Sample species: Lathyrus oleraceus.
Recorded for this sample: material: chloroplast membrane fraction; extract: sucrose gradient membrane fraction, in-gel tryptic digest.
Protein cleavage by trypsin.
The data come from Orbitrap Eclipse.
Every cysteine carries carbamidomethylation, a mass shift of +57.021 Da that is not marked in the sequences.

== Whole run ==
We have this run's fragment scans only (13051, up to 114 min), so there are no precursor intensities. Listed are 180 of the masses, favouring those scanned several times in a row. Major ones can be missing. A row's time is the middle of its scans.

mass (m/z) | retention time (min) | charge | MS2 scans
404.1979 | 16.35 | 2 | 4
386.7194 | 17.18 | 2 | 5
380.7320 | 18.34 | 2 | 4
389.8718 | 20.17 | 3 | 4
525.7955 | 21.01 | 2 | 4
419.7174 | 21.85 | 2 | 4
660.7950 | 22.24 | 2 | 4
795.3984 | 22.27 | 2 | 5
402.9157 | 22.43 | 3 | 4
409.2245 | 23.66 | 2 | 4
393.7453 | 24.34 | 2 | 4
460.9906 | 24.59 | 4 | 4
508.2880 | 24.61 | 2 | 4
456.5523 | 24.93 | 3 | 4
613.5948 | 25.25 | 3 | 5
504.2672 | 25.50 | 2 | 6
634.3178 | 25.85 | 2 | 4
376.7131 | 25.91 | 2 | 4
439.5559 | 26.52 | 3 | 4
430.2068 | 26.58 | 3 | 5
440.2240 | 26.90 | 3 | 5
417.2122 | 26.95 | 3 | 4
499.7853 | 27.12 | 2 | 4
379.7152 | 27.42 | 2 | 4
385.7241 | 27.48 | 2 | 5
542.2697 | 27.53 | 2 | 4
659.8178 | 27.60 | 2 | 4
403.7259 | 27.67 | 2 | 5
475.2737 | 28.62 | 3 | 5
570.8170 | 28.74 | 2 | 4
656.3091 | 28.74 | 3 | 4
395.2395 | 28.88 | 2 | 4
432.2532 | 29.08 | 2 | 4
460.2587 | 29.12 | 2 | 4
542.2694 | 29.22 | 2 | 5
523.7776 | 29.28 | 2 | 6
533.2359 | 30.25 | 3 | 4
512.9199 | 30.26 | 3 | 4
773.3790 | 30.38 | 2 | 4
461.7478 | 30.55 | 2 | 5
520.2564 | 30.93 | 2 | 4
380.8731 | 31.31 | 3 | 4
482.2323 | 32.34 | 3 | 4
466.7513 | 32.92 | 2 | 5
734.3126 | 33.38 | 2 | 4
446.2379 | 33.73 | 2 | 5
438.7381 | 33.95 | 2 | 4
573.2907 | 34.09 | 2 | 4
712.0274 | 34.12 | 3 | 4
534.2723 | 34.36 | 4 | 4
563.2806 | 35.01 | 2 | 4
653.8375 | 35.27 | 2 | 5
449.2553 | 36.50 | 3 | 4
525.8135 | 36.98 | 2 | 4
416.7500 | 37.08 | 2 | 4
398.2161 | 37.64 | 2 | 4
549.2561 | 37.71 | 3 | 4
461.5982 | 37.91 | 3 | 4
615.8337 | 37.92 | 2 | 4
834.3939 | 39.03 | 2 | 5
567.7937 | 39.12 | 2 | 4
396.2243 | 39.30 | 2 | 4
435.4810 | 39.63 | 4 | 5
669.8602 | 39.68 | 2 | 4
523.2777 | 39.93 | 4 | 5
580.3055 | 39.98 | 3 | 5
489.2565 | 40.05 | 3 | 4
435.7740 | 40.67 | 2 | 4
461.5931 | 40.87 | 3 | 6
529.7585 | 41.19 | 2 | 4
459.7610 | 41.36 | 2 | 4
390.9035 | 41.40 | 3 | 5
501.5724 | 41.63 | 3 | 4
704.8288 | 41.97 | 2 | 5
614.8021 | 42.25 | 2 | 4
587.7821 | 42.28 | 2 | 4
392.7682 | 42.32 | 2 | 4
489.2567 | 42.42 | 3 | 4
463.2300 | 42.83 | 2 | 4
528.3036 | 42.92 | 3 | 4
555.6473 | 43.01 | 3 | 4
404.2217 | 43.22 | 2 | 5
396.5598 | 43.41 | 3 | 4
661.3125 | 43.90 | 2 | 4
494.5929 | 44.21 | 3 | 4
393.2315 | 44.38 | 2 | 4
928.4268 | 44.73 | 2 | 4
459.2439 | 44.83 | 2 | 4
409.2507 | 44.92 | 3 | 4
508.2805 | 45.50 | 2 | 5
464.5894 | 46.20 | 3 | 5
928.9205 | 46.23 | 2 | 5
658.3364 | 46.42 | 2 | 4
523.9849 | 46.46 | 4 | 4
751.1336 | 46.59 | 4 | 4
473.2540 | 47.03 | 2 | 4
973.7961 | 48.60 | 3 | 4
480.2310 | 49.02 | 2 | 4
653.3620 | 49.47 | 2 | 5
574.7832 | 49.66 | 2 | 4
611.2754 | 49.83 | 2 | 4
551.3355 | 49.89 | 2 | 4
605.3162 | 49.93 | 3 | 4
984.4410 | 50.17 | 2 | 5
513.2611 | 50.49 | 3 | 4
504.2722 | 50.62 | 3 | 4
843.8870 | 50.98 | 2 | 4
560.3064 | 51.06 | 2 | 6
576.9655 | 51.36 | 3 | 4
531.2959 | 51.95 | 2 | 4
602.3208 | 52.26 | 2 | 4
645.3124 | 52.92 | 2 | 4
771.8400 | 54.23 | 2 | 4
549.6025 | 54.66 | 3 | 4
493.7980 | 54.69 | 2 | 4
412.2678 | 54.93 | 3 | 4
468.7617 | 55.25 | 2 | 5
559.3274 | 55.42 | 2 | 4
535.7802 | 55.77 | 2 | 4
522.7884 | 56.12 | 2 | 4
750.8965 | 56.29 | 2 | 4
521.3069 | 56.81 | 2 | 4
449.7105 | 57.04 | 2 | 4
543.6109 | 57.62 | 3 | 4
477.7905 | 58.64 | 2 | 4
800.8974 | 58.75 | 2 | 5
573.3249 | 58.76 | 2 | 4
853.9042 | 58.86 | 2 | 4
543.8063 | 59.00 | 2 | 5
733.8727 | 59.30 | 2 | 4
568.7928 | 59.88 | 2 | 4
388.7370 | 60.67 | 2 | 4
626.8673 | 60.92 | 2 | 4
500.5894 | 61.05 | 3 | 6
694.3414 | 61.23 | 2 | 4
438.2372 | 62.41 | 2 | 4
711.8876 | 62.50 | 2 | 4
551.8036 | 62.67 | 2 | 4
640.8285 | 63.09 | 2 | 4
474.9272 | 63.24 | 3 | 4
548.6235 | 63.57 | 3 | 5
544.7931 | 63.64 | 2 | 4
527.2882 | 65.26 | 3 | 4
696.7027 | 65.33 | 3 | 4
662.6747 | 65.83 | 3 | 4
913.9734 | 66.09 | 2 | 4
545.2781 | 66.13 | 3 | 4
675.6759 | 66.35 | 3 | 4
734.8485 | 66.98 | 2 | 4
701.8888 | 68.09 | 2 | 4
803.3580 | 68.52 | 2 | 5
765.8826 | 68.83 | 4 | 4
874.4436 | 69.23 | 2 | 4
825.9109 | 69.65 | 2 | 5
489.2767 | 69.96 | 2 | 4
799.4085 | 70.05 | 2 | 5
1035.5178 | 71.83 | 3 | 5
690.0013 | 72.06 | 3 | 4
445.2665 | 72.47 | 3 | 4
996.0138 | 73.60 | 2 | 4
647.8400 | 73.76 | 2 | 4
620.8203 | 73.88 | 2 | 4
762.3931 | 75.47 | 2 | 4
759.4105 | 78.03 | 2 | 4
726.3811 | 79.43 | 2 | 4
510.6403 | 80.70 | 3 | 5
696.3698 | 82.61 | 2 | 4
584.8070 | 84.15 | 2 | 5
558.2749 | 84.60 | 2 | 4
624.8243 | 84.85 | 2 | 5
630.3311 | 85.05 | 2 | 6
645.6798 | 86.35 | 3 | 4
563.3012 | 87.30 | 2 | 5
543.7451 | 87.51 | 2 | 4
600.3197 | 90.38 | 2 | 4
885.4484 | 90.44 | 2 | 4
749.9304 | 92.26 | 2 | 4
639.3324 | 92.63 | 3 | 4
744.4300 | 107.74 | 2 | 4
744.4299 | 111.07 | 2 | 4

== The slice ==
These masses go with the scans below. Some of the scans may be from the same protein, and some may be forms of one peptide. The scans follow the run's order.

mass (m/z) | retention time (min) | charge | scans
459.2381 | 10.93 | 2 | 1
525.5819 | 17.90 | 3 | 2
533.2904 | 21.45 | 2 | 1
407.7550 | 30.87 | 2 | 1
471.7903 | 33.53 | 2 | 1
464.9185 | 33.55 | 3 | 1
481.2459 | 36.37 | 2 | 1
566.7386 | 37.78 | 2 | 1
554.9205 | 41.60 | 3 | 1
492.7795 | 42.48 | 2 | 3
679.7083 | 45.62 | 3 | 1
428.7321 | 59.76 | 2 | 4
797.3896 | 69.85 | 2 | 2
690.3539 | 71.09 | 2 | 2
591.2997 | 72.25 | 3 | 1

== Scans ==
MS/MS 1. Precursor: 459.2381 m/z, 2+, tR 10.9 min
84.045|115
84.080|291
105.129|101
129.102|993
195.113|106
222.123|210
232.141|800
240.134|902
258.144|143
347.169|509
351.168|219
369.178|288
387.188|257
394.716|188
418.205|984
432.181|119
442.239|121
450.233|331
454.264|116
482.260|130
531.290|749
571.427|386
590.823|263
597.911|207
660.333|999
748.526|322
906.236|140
Explained peaks:
y2: 232.141
y3: 347.169
y4: 418.205
y5: 531.290
y6: 660.333
y7²⁺: 394.716
b2: 258.144
b3: 387.188
b2-H2O: 240.134
b3-H2O: 369.178
b4-H2O: 482.260
precursor-H2O²⁺: 450.233
immonium E-H2O: 84.045
immonium K-NH3: 84.080
Peptide matches:
1. EKEIAN[+0.9840]GR (prob. 99%)
Protein: Chlorophyll a-b binding protein P4, chloroplastic (lhcA-P4, Q9SQL2)

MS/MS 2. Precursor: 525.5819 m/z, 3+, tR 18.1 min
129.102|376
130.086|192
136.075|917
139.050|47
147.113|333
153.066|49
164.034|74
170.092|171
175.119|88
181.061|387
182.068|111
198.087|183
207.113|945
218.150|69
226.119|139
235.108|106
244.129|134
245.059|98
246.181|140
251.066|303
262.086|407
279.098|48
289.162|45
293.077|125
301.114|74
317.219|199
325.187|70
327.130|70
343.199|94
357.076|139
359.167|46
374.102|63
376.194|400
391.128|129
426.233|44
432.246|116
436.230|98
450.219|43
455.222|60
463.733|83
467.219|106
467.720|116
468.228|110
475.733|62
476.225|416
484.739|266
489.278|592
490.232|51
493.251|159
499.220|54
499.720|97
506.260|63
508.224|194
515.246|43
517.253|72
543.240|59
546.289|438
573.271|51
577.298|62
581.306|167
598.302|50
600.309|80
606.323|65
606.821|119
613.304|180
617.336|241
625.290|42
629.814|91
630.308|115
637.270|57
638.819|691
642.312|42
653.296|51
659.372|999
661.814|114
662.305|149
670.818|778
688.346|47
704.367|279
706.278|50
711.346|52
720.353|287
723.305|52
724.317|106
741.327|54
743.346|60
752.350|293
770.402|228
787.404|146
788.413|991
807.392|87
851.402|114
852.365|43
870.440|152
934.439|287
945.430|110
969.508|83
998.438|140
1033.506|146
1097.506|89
Explained peaks:
y1: 175.119
y2: 289.162
y3: 376.194
y4: 489.278
y5: 617.336
y6: 704.367
y7: 851.402
y8: 998.438
y8²⁺: 499.720
y9: 1097.506
y10²⁺: 613.304
y11²⁺: 670.818
y12²⁺: 752.350
b2: 235.108
b5: 577.298
y3-NH3: 359.167
y5-NH3: 600.309
y7-CH4SO: 787.404
y8-CH4SO: 934.439
y9-CH4SO: 1033.506
y10-CH4SO²⁺: 581.306
y11-CH4SO²⁺: 638.819
y11-H2O²⁺: 661.814
y11-NH3²⁺: 662.305
y12-CH4SO²⁺: 720.353
y12-H2O²⁺: 743.346
a2: 207.113
int(DKV): 343.199
int(DKVM[+15.9949]): 490.232
int(YDKV): 506.260
immonium Y: 136.075
Peptide matches:
1. AYDKVM[+15.9949]M[+15.9949]SQLSNR (prob. 99%)
Protein: Uncharacterized protein (KIW84_030279, A0A9D5AZ73)
Probable second peptide in the scan: NM[+15.9949]ELNDAVK, charge 2, m/z 525.25; its peaks: y1 147.113, y2 246.181, b2 262.086, y3 317.219, b3 391.128, y4 432.246, y5 546.289, y6 659.372, y7 788.413

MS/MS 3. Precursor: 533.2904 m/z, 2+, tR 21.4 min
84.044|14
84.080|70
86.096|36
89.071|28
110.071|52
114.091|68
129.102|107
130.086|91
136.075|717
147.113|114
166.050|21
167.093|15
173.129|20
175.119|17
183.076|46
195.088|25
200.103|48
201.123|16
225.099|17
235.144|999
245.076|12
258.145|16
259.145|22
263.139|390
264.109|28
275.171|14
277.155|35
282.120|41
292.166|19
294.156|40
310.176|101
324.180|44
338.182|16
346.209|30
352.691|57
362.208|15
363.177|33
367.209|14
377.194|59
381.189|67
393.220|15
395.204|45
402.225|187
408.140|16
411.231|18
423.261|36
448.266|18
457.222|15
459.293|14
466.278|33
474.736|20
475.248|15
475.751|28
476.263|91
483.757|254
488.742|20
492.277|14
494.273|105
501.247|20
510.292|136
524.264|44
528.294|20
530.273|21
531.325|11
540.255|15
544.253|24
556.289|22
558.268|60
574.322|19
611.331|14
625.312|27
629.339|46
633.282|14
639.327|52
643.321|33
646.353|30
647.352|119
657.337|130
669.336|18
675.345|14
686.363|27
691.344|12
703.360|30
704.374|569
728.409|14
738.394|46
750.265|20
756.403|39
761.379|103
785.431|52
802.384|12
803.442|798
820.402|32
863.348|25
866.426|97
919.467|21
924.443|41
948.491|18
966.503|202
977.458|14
Explained peaks:
y1: 147.113
y2: 310.176
y3: 423.261
y4: 510.292
y5: 647.352
y5²⁺: 324.180
y6: 704.374
y6²⁺: 352.691
y7: 803.442
y7²⁺: 402.225
y8: 966.503
y8²⁺: 483.757
b2: 263.139
b3: 362.208
b5: 556.289
b6: 643.321
b7: 756.403
b8: 919.467
y1-H2O: 129.102
y1-NH3: 130.086
y2-H2O: 292.166
y4-H2O: 492.277
y5-H2O: 629.339
y6-H2O: 686.363
y7-H2O: 785.431
y7-H2O²⁺: 393.220
y8-H2O: 948.491
y8-NH3²⁺: 475.248
b6-H2O: 625.312
b7-H2O: 738.394
a2: 235.144
a5: 528.294
a7: 728.409
int(GH-CO): 167.093
int(SI-CO): 173.129
int(GH): 195.088
int(SI): 201.123
int(HS): 225.099
int(GHS-H2O): 264.109
int(IY): 277.155
int(GHS): 282.120
int(VGH): 294.156
int(HSI): 338.182
int(VGHS): 381.189
int(GHSI): 395.204
int(YVGH): 457.222
int(HSIY): 501.247
immonium K-NH3: 84.080
immonium L/I: 86.096
immonium H: 110.071
immonium Y: 136.075
Peptide matches:
1. VYVGHSIYK (prob. 70%)
2. VYVGHSLYK (prob. 25%)
Protein: Single-stranded DNA-binding protein WHY1, chloroplastic (KIW84_043919, A0A9D4XJA7)

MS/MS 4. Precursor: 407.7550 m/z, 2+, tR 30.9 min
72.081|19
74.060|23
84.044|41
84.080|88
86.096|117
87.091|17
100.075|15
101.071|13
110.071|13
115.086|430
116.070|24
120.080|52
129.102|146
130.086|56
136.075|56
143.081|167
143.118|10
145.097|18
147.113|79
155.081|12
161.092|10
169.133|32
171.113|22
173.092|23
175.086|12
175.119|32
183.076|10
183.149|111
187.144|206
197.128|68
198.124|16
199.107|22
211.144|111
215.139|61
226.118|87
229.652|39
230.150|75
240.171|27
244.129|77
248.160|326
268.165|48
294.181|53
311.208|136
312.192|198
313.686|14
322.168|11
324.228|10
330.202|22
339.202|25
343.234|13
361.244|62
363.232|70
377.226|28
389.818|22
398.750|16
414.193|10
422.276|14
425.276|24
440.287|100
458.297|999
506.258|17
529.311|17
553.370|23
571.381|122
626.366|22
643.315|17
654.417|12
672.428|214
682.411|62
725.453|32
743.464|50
Explained peaks:
y1: 147.113
y2: 248.160
y3: 361.244
y4: 458.297
y4²⁺: 229.652
y5: 571.381
y6: 672.428
y7: 743.464
b2: 143.081
b3: 244.129
y1-H2O: 129.102
y1-NH3: 130.086
y2-H2O: 230.150
y3-H2O: 343.234
y4-H2O: 440.287
y5-H2O: 553.370
y6-H2O: 654.417
y7-H2O: 725.453
y7-H2O²⁺: 363.232
b3-H2O: 226.118
b4-H2O: 339.202
a2: 115.086
precursor-H2O²⁺: 398.750
int(AT-CO): 145.097
int(AT-H2O): 155.081
int(AT): 173.092
int(LP-CO): 183.149
int(TL-CO): 187.144
int(TL-H2O): 197.128
int(LP): 211.144
int(TL): 215.139
int(TLP-H2O): 294.181
int(TLP): 312.192
int(LPL): 324.228
int(TLPL): 425.276
immonium T: 74.060
immonium K-NH3: 84.080
immonium L/I: 86.096
Peptide matches:
1. AATLPLTK (prob. 99%)
Protein: Inner membrane protein PPF-1, chloroplastic (PPF-1, Q9FY06)

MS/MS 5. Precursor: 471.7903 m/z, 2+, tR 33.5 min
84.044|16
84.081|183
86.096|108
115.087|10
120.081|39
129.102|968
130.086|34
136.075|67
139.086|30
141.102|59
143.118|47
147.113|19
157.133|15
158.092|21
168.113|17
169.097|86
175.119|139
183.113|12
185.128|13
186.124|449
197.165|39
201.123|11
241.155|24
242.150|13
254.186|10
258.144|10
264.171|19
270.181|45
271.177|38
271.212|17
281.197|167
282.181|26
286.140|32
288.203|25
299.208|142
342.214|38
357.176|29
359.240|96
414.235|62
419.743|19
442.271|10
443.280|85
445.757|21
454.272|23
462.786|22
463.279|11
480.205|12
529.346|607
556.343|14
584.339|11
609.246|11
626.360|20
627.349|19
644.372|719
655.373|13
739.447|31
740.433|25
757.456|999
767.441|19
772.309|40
Explained peaks:
y1: 175.119
y2: 288.203
y3: 359.240
y5: 529.346
y6: 644.372
y7: 757.456
y8²⁺: 443.280
b2: 186.124
b3: 299.208
b4: 414.235
b6: 584.339
b7: 655.373
y1-NH3: 158.092
y2-NH3: 271.177
y3-NH3: 342.214
y6-NH3: 627.349
y7-NH3: 740.433
b2-H2O: 168.113
b2-NH3: 169.097
b3-H2O: 281.197
b3-NH3: 282.181
a3: 271.212
a6: 556.343
precursor-H2O²⁺: 462.786
precursor-NH3²⁺: 463.279
int(IA-CO): 157.133
int(IA): 185.128
int(GIA): 242.150
int(LN[+0.9840]G): 286.140
int(N[+0.9840]GIA): 357.176
immonium K-NH3: 84.081
immonium L/I: 86.096
Peptide matches:
1. GKLN[+0.9840]GIALR (prob. 99%)
Protein: Glyceraldehyde-3-phosphate dehydrogenase B, chloroplastic (GAPB, P12859) (or a close relative)

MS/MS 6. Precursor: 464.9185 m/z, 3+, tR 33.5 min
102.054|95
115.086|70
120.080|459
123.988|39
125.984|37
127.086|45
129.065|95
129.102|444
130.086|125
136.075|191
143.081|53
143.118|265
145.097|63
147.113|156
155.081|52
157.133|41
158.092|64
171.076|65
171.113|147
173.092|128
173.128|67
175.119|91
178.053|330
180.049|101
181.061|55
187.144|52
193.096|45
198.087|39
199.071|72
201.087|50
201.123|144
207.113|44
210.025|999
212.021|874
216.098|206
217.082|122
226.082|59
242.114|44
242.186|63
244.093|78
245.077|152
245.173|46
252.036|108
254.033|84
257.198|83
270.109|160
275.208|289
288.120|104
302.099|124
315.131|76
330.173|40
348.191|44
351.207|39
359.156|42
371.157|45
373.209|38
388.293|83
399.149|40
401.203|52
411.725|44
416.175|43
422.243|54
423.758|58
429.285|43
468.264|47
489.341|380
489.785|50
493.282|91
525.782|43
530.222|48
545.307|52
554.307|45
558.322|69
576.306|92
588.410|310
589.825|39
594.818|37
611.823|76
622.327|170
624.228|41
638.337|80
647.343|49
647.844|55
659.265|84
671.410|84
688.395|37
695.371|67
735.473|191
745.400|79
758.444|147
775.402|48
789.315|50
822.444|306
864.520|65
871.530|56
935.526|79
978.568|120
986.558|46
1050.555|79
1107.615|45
Explained peaks:
y1: 147.113
y2: 275.208
y3: 422.243
y4: 493.282
y5: 622.327
y7: 822.444
y7²⁺: 411.725
y8: 935.526
y8²⁺: 468.264
y9: 1050.555
y9²⁺: 525.782
y10²⁺: 576.306
y11²⁺: 611.823
y12²⁺: 647.343
b2: 171.113
y1-H2O: 129.102
y1-NH3: 130.086
y2-H2O: 257.198
y4-CH4SO: 429.285
y6-CH4SO: 671.410
y7-CH4SO: 758.444
y8-CH4SO: 871.530
y9-CH4SO: 986.558
y12-H2O²⁺: 638.337
a2: 143.118
immonium E: 102.054
y12²⁺ isotope: 647.844
Peptide matches:
1. VAATDLSLEAM[+15.9949]KK (prob. 99%)
Protein: Inactive shikimate kinase like 1, chloroplastic (KIW84_012463, A0A9D5GWM5)
Probable second peptide in the scan: TNAENEFVTIKK, charge 3, m/z 465.25; its peaks: b2 216.098, y3 388.293, y4 489.341, b5 530.222, y5 588.410, b6 659.265, y7 864.520, y8 978.568, y9 1107.615

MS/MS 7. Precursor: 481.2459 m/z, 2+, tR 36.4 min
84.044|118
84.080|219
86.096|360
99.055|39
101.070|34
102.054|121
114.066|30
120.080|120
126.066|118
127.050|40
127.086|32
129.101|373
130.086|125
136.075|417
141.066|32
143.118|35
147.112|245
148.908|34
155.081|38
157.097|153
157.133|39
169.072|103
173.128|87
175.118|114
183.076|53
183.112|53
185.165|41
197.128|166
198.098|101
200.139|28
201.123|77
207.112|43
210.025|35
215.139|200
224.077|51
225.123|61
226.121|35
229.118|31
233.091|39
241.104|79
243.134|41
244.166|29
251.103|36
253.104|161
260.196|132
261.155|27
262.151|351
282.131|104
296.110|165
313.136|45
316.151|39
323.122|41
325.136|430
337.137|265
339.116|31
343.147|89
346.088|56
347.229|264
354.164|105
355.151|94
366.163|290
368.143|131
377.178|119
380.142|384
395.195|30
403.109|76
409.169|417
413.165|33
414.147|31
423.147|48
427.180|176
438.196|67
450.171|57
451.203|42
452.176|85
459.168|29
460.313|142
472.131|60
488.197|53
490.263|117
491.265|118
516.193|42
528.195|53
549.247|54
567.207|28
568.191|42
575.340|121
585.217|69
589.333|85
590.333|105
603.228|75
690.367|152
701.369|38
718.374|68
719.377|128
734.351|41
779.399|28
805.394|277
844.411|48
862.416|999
Explained peaks:
y1: 147.112
y2: 260.196
y3: 347.229
y4: 460.313
y5: 575.340
y6: 690.367
y7: 805.394
y8: 862.416
b2: 157.097
y1-NH3: 130.086
y8-H2O: 844.411
a2: 129.101
int(DLS): 316.151
int(DDD): 346.088
int(GDDD): 403.109
immonium K-NH3: 84.080
immonium L/I: 86.096
Peptide matches:
1. VGDDDLSLK (prob. 99%)
Protein: NAD(P)-binding domain-containing protein (KIW84_041239, A0A9D4X7J3)

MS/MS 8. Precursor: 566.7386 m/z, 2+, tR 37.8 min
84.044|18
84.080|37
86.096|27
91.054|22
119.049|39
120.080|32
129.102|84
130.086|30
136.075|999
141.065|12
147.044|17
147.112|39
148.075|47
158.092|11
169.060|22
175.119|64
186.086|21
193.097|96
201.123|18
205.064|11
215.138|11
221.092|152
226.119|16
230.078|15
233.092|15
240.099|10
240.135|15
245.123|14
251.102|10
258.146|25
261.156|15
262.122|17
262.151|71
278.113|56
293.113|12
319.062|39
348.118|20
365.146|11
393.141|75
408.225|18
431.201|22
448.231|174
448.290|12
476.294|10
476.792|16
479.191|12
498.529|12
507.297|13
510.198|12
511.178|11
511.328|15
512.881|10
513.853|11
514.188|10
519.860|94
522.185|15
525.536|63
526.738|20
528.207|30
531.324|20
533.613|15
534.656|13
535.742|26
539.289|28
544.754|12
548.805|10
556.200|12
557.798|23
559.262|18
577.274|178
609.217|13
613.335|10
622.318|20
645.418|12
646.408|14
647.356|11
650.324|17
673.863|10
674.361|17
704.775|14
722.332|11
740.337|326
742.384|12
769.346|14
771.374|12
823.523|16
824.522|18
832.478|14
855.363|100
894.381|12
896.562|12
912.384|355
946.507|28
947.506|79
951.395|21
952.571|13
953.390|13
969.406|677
Explained peaks:
y1: 175.119
y2: 262.151
y3: 448.231
y4: 577.274
y5: 740.337
y6: 855.363
y7: 912.384
y8: 969.406
b2: 221.092
b3: 278.113
b4: 393.141
b5: 556.200
y1-NH3: 158.092
y2-NH3: 245.123
y3-NH3: 431.201
y4-H2O: 559.262
y5-H2O: 722.332
y7-H2O: 894.381
y8-H2O: 951.395
a2: 193.097
a4: 365.146
a5: 528.207
int(GGD): 230.078
int(YE): 293.113
int(YEW): 479.191
immonium E-H2O: 84.044
immonium Y: 136.075
Peptide matches:
1. YGGDYEWSR (prob. 99%)
Protein: Single-stranded DNA-binding protein WHY1, chloroplastic (KIW84_043919, A0A9D4XJA7)

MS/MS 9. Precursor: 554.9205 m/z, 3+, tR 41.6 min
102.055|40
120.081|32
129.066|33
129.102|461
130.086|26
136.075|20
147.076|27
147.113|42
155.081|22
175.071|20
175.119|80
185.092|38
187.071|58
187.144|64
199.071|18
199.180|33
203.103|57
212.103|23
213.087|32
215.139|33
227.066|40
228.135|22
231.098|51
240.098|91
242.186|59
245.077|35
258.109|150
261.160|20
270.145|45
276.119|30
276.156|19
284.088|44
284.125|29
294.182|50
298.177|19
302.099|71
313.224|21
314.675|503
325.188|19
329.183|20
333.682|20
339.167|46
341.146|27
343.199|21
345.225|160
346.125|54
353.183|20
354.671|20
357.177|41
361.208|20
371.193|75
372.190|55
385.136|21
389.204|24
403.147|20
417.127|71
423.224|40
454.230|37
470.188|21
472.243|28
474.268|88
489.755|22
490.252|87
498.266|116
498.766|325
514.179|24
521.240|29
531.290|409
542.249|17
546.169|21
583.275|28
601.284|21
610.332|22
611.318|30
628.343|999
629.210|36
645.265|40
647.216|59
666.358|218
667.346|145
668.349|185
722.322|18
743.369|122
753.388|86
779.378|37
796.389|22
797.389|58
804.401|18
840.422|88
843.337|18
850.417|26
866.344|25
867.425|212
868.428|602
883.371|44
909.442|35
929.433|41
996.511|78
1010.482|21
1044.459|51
Explained peaks:
y1: 175.119
y3: 345.225
y4: 474.268
y5: 531.290
y6: 628.343
y6²⁺: 314.675
y7: 743.369
y7²⁺: 372.190
y9: 929.433
y10: 1044.459
b2: 175.071
b3: 276.119
b4: 389.204
b5: 490.252
y6-H2O: 610.332
y6-NH3: 611.318
b3-H2O: 258.109
b4-H2O: 371.193
b5-H2O: 472.243
b6-H2O: 601.284
a2: 147.076
a4: 361.208
int(EDG-H2O): 284.088
int(PGE): 284.125
int(EDG): 302.099
int(PGEG): 341.146
int(TED): 346.125
int(GEGL): 357.177
int(TEDG): 403.147
int(DGED): 417.127
int(PGEGL): 454.230
immonium E: 102.055
Peptide matches:
1. SSTITEDGEDPGEGLR (prob. 99%)
Protein: Uncharacterized protein (KIW84_030279, A0A9D5AZ73)
Probable second peptide in the scan: IKAEPFFEK, charge 2, m/z 554.81; its peaks: y1 147.113, b2 242.186, y2 276.156, b3 313.224, y3 423.224, y5 667.346, y6 796.389, y7 867.425

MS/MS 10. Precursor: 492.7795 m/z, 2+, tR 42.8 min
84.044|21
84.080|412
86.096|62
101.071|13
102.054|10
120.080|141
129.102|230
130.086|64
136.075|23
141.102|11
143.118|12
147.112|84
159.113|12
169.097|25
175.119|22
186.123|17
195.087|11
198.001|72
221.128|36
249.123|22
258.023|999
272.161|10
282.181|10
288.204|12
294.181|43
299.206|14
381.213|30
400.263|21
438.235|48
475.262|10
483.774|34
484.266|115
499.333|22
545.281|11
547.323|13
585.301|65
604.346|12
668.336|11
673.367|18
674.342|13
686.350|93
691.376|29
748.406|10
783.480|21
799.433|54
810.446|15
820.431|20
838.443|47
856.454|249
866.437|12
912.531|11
Explained peaks:
y1: 147.112
y2: 294.181
y3: 381.213
y4: 438.235
y5: 585.301
y6: 686.350
y7: 799.433
y8: 856.454
b2: 186.123
b3: 299.206
b5: 547.323
b6: 604.346
b7: 691.376
b8: 838.443
y1-H2O: 129.102
y1-NH3: 130.086
y6-H2O: 668.336
b2-NH3: 169.097
b3-NH3: 282.181
b7-H2O: 673.367
b7-NH3: 674.342
b8-H2O: 820.431
a8: 810.446
precursor-H2O²⁺: 483.774
precursor-NH3²⁺: 484.266
int(GLT): 272.161
immonium K-NH3: 84.080
immonium L/I: 86.096
immonium F: 120.080
Peptide matches:
1. KGLTFGSFK (prob. 99%)
Protein: Uncharacterized protein (KIW84_030279, A0A9D5AZ73)

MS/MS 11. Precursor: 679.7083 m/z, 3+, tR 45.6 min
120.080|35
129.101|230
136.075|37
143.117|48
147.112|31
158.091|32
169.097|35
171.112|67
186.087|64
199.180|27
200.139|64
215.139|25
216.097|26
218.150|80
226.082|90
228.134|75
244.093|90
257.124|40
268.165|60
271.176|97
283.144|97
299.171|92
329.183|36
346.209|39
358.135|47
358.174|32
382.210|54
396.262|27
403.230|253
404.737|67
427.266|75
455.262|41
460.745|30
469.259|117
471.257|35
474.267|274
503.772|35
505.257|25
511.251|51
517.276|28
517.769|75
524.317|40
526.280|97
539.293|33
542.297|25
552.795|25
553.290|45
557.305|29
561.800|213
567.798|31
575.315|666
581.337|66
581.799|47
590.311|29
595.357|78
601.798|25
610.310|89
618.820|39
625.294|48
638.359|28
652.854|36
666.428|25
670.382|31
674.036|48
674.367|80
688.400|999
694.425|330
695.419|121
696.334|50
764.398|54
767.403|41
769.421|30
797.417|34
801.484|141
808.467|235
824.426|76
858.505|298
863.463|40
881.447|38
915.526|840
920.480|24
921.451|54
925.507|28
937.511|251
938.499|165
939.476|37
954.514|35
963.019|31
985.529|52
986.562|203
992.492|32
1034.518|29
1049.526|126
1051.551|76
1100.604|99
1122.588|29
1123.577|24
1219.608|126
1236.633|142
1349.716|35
Explained peaks:
y1: 147.112
y2: 218.150
y3: 346.209
y4: 403.230
y5: 474.267
y6: 575.315
y7: 688.400
y8: 801.484
y9: 858.505
y10: 915.526
y11: 986.562
y12: 1100.604
b2: 171.112
b3: 228.134
b4: 299.171
b5: 427.266
b6: 524.317
b7: 595.357
b8: 694.425
b9: 808.467
b9²⁺: 404.737
b10: 937.511
b10²⁺: 469.259
b11: 1051.551
b11²⁺: 526.280
b12: 1122.588
b12²⁺: 561.800
b13²⁺: 590.311
b14: 1236.633
b14²⁺: 618.820
b15: 1349.716
y1-H2O: 129.101
y3-NH3: 329.183
y6-H2O: 557.305
y7-H2O: 670.382
y12-NH3²⁺: 542.297
y17-NH3²⁺: 797.417
b10-NH3: 920.480
b10-NH3²⁺: 460.745
b11-NH3: 1034.518
b11-H2O²⁺: 517.276
b11-NH3²⁺: 517.769
b12-H2O²⁺: 552.795
b12-NH3²⁺: 553.290
b13-NH3²⁺: 581.799
b14-NH3: 1219.608
b14-NH3²⁺: 610.310
a2: 143.117
a3: 200.139
a4: 271.176
a8: 666.428
precursor-NH3³⁺: 674.036
int(NA-CO): 158.091
int(PA): 169.097
int(NA): 186.087
int(IT): 215.139
int(NE-CO): 216.097
int(NE-H2O): 226.082
int(NE): 244.093
int(AGQ): 257.124
int(PAV): 268.165
int(NEN): 358.135
int(TAGQ): 358.174
int(PAVN): 382.210
int(KPAV): 396.262
int(PAVNE): 511.251
int(PAVNEN): 625.294
precursor-NH3³⁺ isotope: 674.367
Peptide matches:
1. LGGAKPAVNENAGGIITAGQAK (prob. 99%)
Protein: Inner membrane protein PPF-1, chloroplastic (PPF-1, Q9FY06)

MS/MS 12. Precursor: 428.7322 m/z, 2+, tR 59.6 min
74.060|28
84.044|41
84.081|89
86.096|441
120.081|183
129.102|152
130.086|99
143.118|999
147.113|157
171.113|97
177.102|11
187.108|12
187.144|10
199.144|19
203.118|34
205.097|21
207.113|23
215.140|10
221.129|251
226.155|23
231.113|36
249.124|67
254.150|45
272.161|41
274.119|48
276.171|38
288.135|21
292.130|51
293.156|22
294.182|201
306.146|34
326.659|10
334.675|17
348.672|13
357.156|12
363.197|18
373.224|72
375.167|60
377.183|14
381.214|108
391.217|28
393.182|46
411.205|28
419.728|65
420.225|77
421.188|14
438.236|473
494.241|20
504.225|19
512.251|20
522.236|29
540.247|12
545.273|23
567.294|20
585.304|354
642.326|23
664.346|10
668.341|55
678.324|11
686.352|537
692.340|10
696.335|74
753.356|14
Relative to scan 10, this peptide measures about 128.09 Da lighter. Shared peaks include scan 10's y1, y2, y3, y4, y5 and y6. Moved by the same mass: scan 10's b3 to 171.113 (b2 here).
Explained peaks:
y1: 147.113
y2: 294.182
y3: 381.214
y4: 438.236
y5: 585.304
y5²⁺: 293.156
y6: 686.352
b2: 171.113
b3: 272.161
y1-H2O: 129.102
y1-NH3: 130.086
y2-H2O: 276.171
y4-H2O: 420.225
y5-H2O: 567.294
y6-H2O: 668.341
y6-H2O²⁺: 334.675
y7-H2O²⁺: 391.217
b3-H2O: 254.150
b6-H2O: 545.273
b7-H2O: 692.340
a2: 143.118
precursor-H2O²⁺: 419.728
int(FG-CO): 177.102
int(LT-CO): 187.144
int(FG): 205.097
int(LT): 215.140
int(TF-CO): 221.129
int(TF-H2O): 231.113
int(TF): 249.124
int(FGS-H2O): 274.119
int(TFG-H2O): 288.135
int(FGS): 292.130
int(TFG): 306.146
immonium T: 74.060
immonium K-NH3: 84.081
immonium L/I: 86.096
immonium F: 120.081
Peptide matches:
1. GLTFGSFK (prob. 99%)
Protein: Uncharacterized protein (KIW84_030279, A0A9D5AZ73)

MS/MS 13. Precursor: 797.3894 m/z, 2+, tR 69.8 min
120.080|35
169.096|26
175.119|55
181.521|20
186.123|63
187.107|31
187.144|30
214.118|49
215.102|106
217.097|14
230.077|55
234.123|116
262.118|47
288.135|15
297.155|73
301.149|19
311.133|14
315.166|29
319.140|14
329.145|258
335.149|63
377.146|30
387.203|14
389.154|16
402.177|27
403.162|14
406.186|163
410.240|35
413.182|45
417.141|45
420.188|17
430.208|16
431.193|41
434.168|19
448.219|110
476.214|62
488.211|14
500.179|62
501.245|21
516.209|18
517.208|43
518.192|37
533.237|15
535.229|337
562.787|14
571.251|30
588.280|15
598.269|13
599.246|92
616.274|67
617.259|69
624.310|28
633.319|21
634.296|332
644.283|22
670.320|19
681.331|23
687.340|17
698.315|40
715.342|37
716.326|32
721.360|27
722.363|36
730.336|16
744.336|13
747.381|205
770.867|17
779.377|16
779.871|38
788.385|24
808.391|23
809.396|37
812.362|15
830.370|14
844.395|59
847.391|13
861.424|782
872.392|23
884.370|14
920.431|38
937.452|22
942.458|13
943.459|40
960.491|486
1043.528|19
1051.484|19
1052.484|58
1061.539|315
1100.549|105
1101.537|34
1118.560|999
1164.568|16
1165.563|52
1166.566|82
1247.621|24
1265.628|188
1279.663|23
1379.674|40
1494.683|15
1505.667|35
Explained peaks:
y1: 175.119
y2: 335.149
y3: 406.186
y4: 535.229
y5: 634.296
y6: 747.381
y7: 861.424
y9: 1061.539
y10: 1118.560
y11: 1265.628
y11²⁺: 633.319
y12: 1379.674
b2: 215.102
b3: 329.145
b4: 476.214
b5: 533.237
b8: 847.391
y7-NH3: 844.395
y9-H2O: 1043.528
y10-H2O: 1100.549
y10-NH3: 1101.537
y11-H2O: 1247.621
y11-H2O²⁺: 624.310
y12-H2O²⁺: 681.331
b3-H2O: 311.133
b5-NH3: 516.209
b6-H2O: 616.274
b6-NH3: 617.259
b7-H2O: 715.342
b7-NH3: 716.326
b8-NH3: 830.370
b9-H2O: 942.458
b9-NH3: 943.459
a2: 187.107
a3: 301.149
a4: 448.219
precursor-H2O²⁺: 788.385
int(VN-CO): 186.123
int(VN): 214.118
int(DN): 230.077
int(NF-CO): 234.123
int(NF): 262.118
int(TVN-H2O): 297.155
int(TVN): 315.166
int(NFG): 319.140
int(DNF): 377.146
int(NFGT): 420.188
int(DNFG): 434.168
immonium F: 120.080
Peptide matches:
1. VDNFGTVNLVEACR (prob. 99%)
Protein: NAD(P)-binding domain-containing protein (KIW84_041239, A0A9D4X7J3)

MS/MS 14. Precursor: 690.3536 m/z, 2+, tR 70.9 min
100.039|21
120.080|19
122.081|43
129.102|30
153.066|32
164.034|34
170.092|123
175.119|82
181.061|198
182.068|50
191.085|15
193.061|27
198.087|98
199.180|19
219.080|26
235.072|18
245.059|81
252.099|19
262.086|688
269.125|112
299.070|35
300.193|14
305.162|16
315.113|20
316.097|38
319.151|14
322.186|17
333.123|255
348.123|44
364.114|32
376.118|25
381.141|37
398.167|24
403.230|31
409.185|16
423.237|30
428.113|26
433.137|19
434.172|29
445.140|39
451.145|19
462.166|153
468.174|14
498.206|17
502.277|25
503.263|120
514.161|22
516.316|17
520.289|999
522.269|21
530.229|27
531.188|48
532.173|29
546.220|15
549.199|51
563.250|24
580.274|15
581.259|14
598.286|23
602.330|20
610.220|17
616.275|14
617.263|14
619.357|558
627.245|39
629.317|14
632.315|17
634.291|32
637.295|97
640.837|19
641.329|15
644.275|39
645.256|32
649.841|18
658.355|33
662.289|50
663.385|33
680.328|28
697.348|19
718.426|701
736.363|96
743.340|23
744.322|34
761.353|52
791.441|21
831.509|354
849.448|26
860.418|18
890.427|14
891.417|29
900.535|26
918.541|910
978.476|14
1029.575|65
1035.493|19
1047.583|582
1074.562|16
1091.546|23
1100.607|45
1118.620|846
Explained peaks:
y1: 175.119
y2: 322.186
y3: 423.237
y4: 520.289
y5: 619.357
y6: 718.426
y7: 831.509
y8: 918.541
y9: 1047.583
y10: 1118.620
b2: 262.086
b3: 333.123
b4: 462.166
b5: 549.199
b6: 662.289
b7: 761.353
b8: 860.418
y2-NH3: 305.162
y4-H2O: 502.277
y4-NH3: 503.263
y5-NH3: 602.330
y8-H2O: 900.535
y9-H2O: 1029.575
y10-H2O: 1100.607
b2-CH4SO: 198.087
b2-NH3: 245.059
b3-CH4SO: 269.125
b3-H2O: 315.113
b3-NH3: 316.097
b4-CH4SO: 398.167
b4-NH3: 445.140
b5-H2O: 531.188
b5-NH3: 532.173
b6-CH4SO: 598.286
b6-H2O: 644.275
b6-NH3: 645.256
b7-CH4SO: 697.348
b7-H2O: 743.340
b7-NH3: 744.322
a4: 434.172
a6: 634.291
precursor-CH4SO²⁺: 658.355
int(M[+15.9949]A-CO): 191.085
int(M[+15.9949]A): 219.080
int(SLV): 300.193
int(M[+15.9949]AE): 348.123
immonium F: 120.080
Peptide matches:
1. NM[+15.9949]AESLVVPTFR (prob. 99%)
Protein: Dihydrolipoamide acetyltransferase component of pyruvate dehydrogenase complex (KIW84_065047, A0A9D5A927)

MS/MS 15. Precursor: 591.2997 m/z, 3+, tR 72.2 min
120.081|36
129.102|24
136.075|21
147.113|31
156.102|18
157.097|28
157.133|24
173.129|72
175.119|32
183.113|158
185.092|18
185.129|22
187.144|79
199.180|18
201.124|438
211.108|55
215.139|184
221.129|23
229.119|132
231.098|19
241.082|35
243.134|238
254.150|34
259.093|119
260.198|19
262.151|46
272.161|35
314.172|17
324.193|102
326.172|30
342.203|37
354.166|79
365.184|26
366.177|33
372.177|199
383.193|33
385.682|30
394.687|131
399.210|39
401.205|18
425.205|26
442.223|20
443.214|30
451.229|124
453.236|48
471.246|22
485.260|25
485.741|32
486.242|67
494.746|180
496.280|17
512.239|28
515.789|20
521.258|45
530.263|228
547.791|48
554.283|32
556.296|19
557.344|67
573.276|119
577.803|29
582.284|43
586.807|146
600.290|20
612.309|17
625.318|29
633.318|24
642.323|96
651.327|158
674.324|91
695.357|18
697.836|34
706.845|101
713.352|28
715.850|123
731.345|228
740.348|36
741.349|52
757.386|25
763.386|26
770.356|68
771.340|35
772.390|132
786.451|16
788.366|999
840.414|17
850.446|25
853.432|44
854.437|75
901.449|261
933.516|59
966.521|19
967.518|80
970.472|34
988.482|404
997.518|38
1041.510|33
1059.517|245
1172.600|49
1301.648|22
Explained peaks:
y1: 175.119
y2: 262.151
y3: 399.210
y4: 486.242
y5: 573.276
y6: 674.324
y7: 731.345
y7²⁺: 366.177
y8: 788.366
y8²⁺: 394.687
y9: 901.449
y9²⁺: 451.229
y10: 988.482
y10²⁺: 494.746
y11: 1059.517
y11²⁺: 530.263
y12: 1172.600
y12²⁺: 586.807
y13: 1301.648
y13²⁺: 651.327
y14²⁺: 715.850
y15²⁺: 772.390
b2: 229.119
b3: 342.203
b4: 471.246
b5: 600.290
y8-H2O: 770.356
y8-NH3: 771.340
y8-H2O²⁺: 385.682
y9-H2O²⁺: 442.223
y10-H2O: 970.472
y10-H2O²⁺: 485.741
y11-H2O: 1041.510
y11-H2O²⁺: 521.258
y12-H2O²⁺: 577.803
y13-H2O²⁺: 642.323
y14-H2O²⁺: 706.845
y15-H2O²⁺: 763.386
b2-H2O: 211.108
b3-H2O: 324.193
b4-H2O: 453.236
b5-H2O: 582.284
b6-H2O: 695.357
b8-H2O: 853.432
b9-H2O: 966.521
a2: 201.124
int(LA-CO): 157.133
int(LA): 185.129
int(LE-CO): 215.139
int(EE-CO): 231.098
int(EE-H2O): 241.082
int(LE): 243.134
int(LAS-H2O): 254.150
int(EE): 259.093
int(LAS): 272.161
int(ELA): 314.172
int(LEE-H2O): 354.166
int(LEE): 372.177
int(ELAS): 401.205
int(EELA): 443.214
int(LEEL): 485.260
Peptide matches:
1. EVLEELASLGGTSSHSR (prob. 99%)
Protein: DnaJ homologue (P92424)

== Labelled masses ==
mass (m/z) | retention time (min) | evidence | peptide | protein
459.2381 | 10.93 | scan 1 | EKEIAN[+0.9840]GR | lhcA-P4
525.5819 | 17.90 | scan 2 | AYDKVM[+15.9949]M[+15.9949]SQLSNR | Uncharacterized protein (A0A9D5AZ73)
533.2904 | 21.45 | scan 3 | VYVGHSIYK (I or L uncertain) | Single-stranded DNA-binding protein WHY1, chloroplastic (A0A9D4XJA7)
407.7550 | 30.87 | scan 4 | AATLPLTK | PPF-1
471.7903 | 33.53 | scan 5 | GKLN[+0.9840]GIALR | GAPB (or a close relative)
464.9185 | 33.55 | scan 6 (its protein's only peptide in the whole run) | VAATDLSLEAM[+15.9949]KK | Inactive shikimate kinase like 1, chloroplastic (A0A9D5GWM5) (rests on one peptide)
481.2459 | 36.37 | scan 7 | VGDDDLSLK | NAD(P)-binding domain-containing protein (A0A9D4X7J3)
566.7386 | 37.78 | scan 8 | YGGDYEWSR | Single-stranded DNA-binding protein WHY1, chloroplastic (A0A9D4XJA7)
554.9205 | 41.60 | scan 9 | SSTITEDGEDPGEGLR | Uncharacterized protein (A0A9D5AZ73)
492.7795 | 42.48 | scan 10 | KGLTFGSFK | Uncharacterized protein (A0A9D5AZ73)
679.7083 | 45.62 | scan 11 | LGGAKPAVNENAGGIITAGQAK | PPF-1
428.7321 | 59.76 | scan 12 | GLTFGSFK | Uncharacterized protein (A0A9D5AZ73)
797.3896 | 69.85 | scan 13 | VDNFGTVNLVEACR | NAD(P)-binding domain-containing protein (A0A9D4X7J3)
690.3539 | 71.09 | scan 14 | NM[+15.9949]AESLVVPTFR | Dihydrolipoamide acetyltransferase component of pyruvate dehydrogenase complex (A0A9D5A927)
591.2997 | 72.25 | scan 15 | EVLEELASLGGTSSHSR | DnaJ homologue (P92424)

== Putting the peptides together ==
- Scans 2, 9, 10 and 12: 4 peptides of Uncharacterized protein (KIW84_030279, A0A9D5AZ73). These scans cover residues 169-181, 183-191 and 267-282 of its 347 residues.
- Scans 3 and 8: 2 peptides of Single-stranded DNA-binding protein WHY1, chloroplastic (KIW84_043919, A0A9D4XJA7). These scans cover residues 84-92 and 262-270 of its 270 residues.
- Scans 4 and 11: 2 peptides of Inner membrane protein PPF-1, chloroplastic (PPF-1, Q9FY06). These scans cover residues 131-138 and 333-354 of its 442 residues.
- Scans 7 and 13: 2 peptides of NAD(P)-binding domain-containing protein (KIW84_041239, A0A9D4X7J3). These scans cover residues 48-56 and 147-160 of its 291 residues.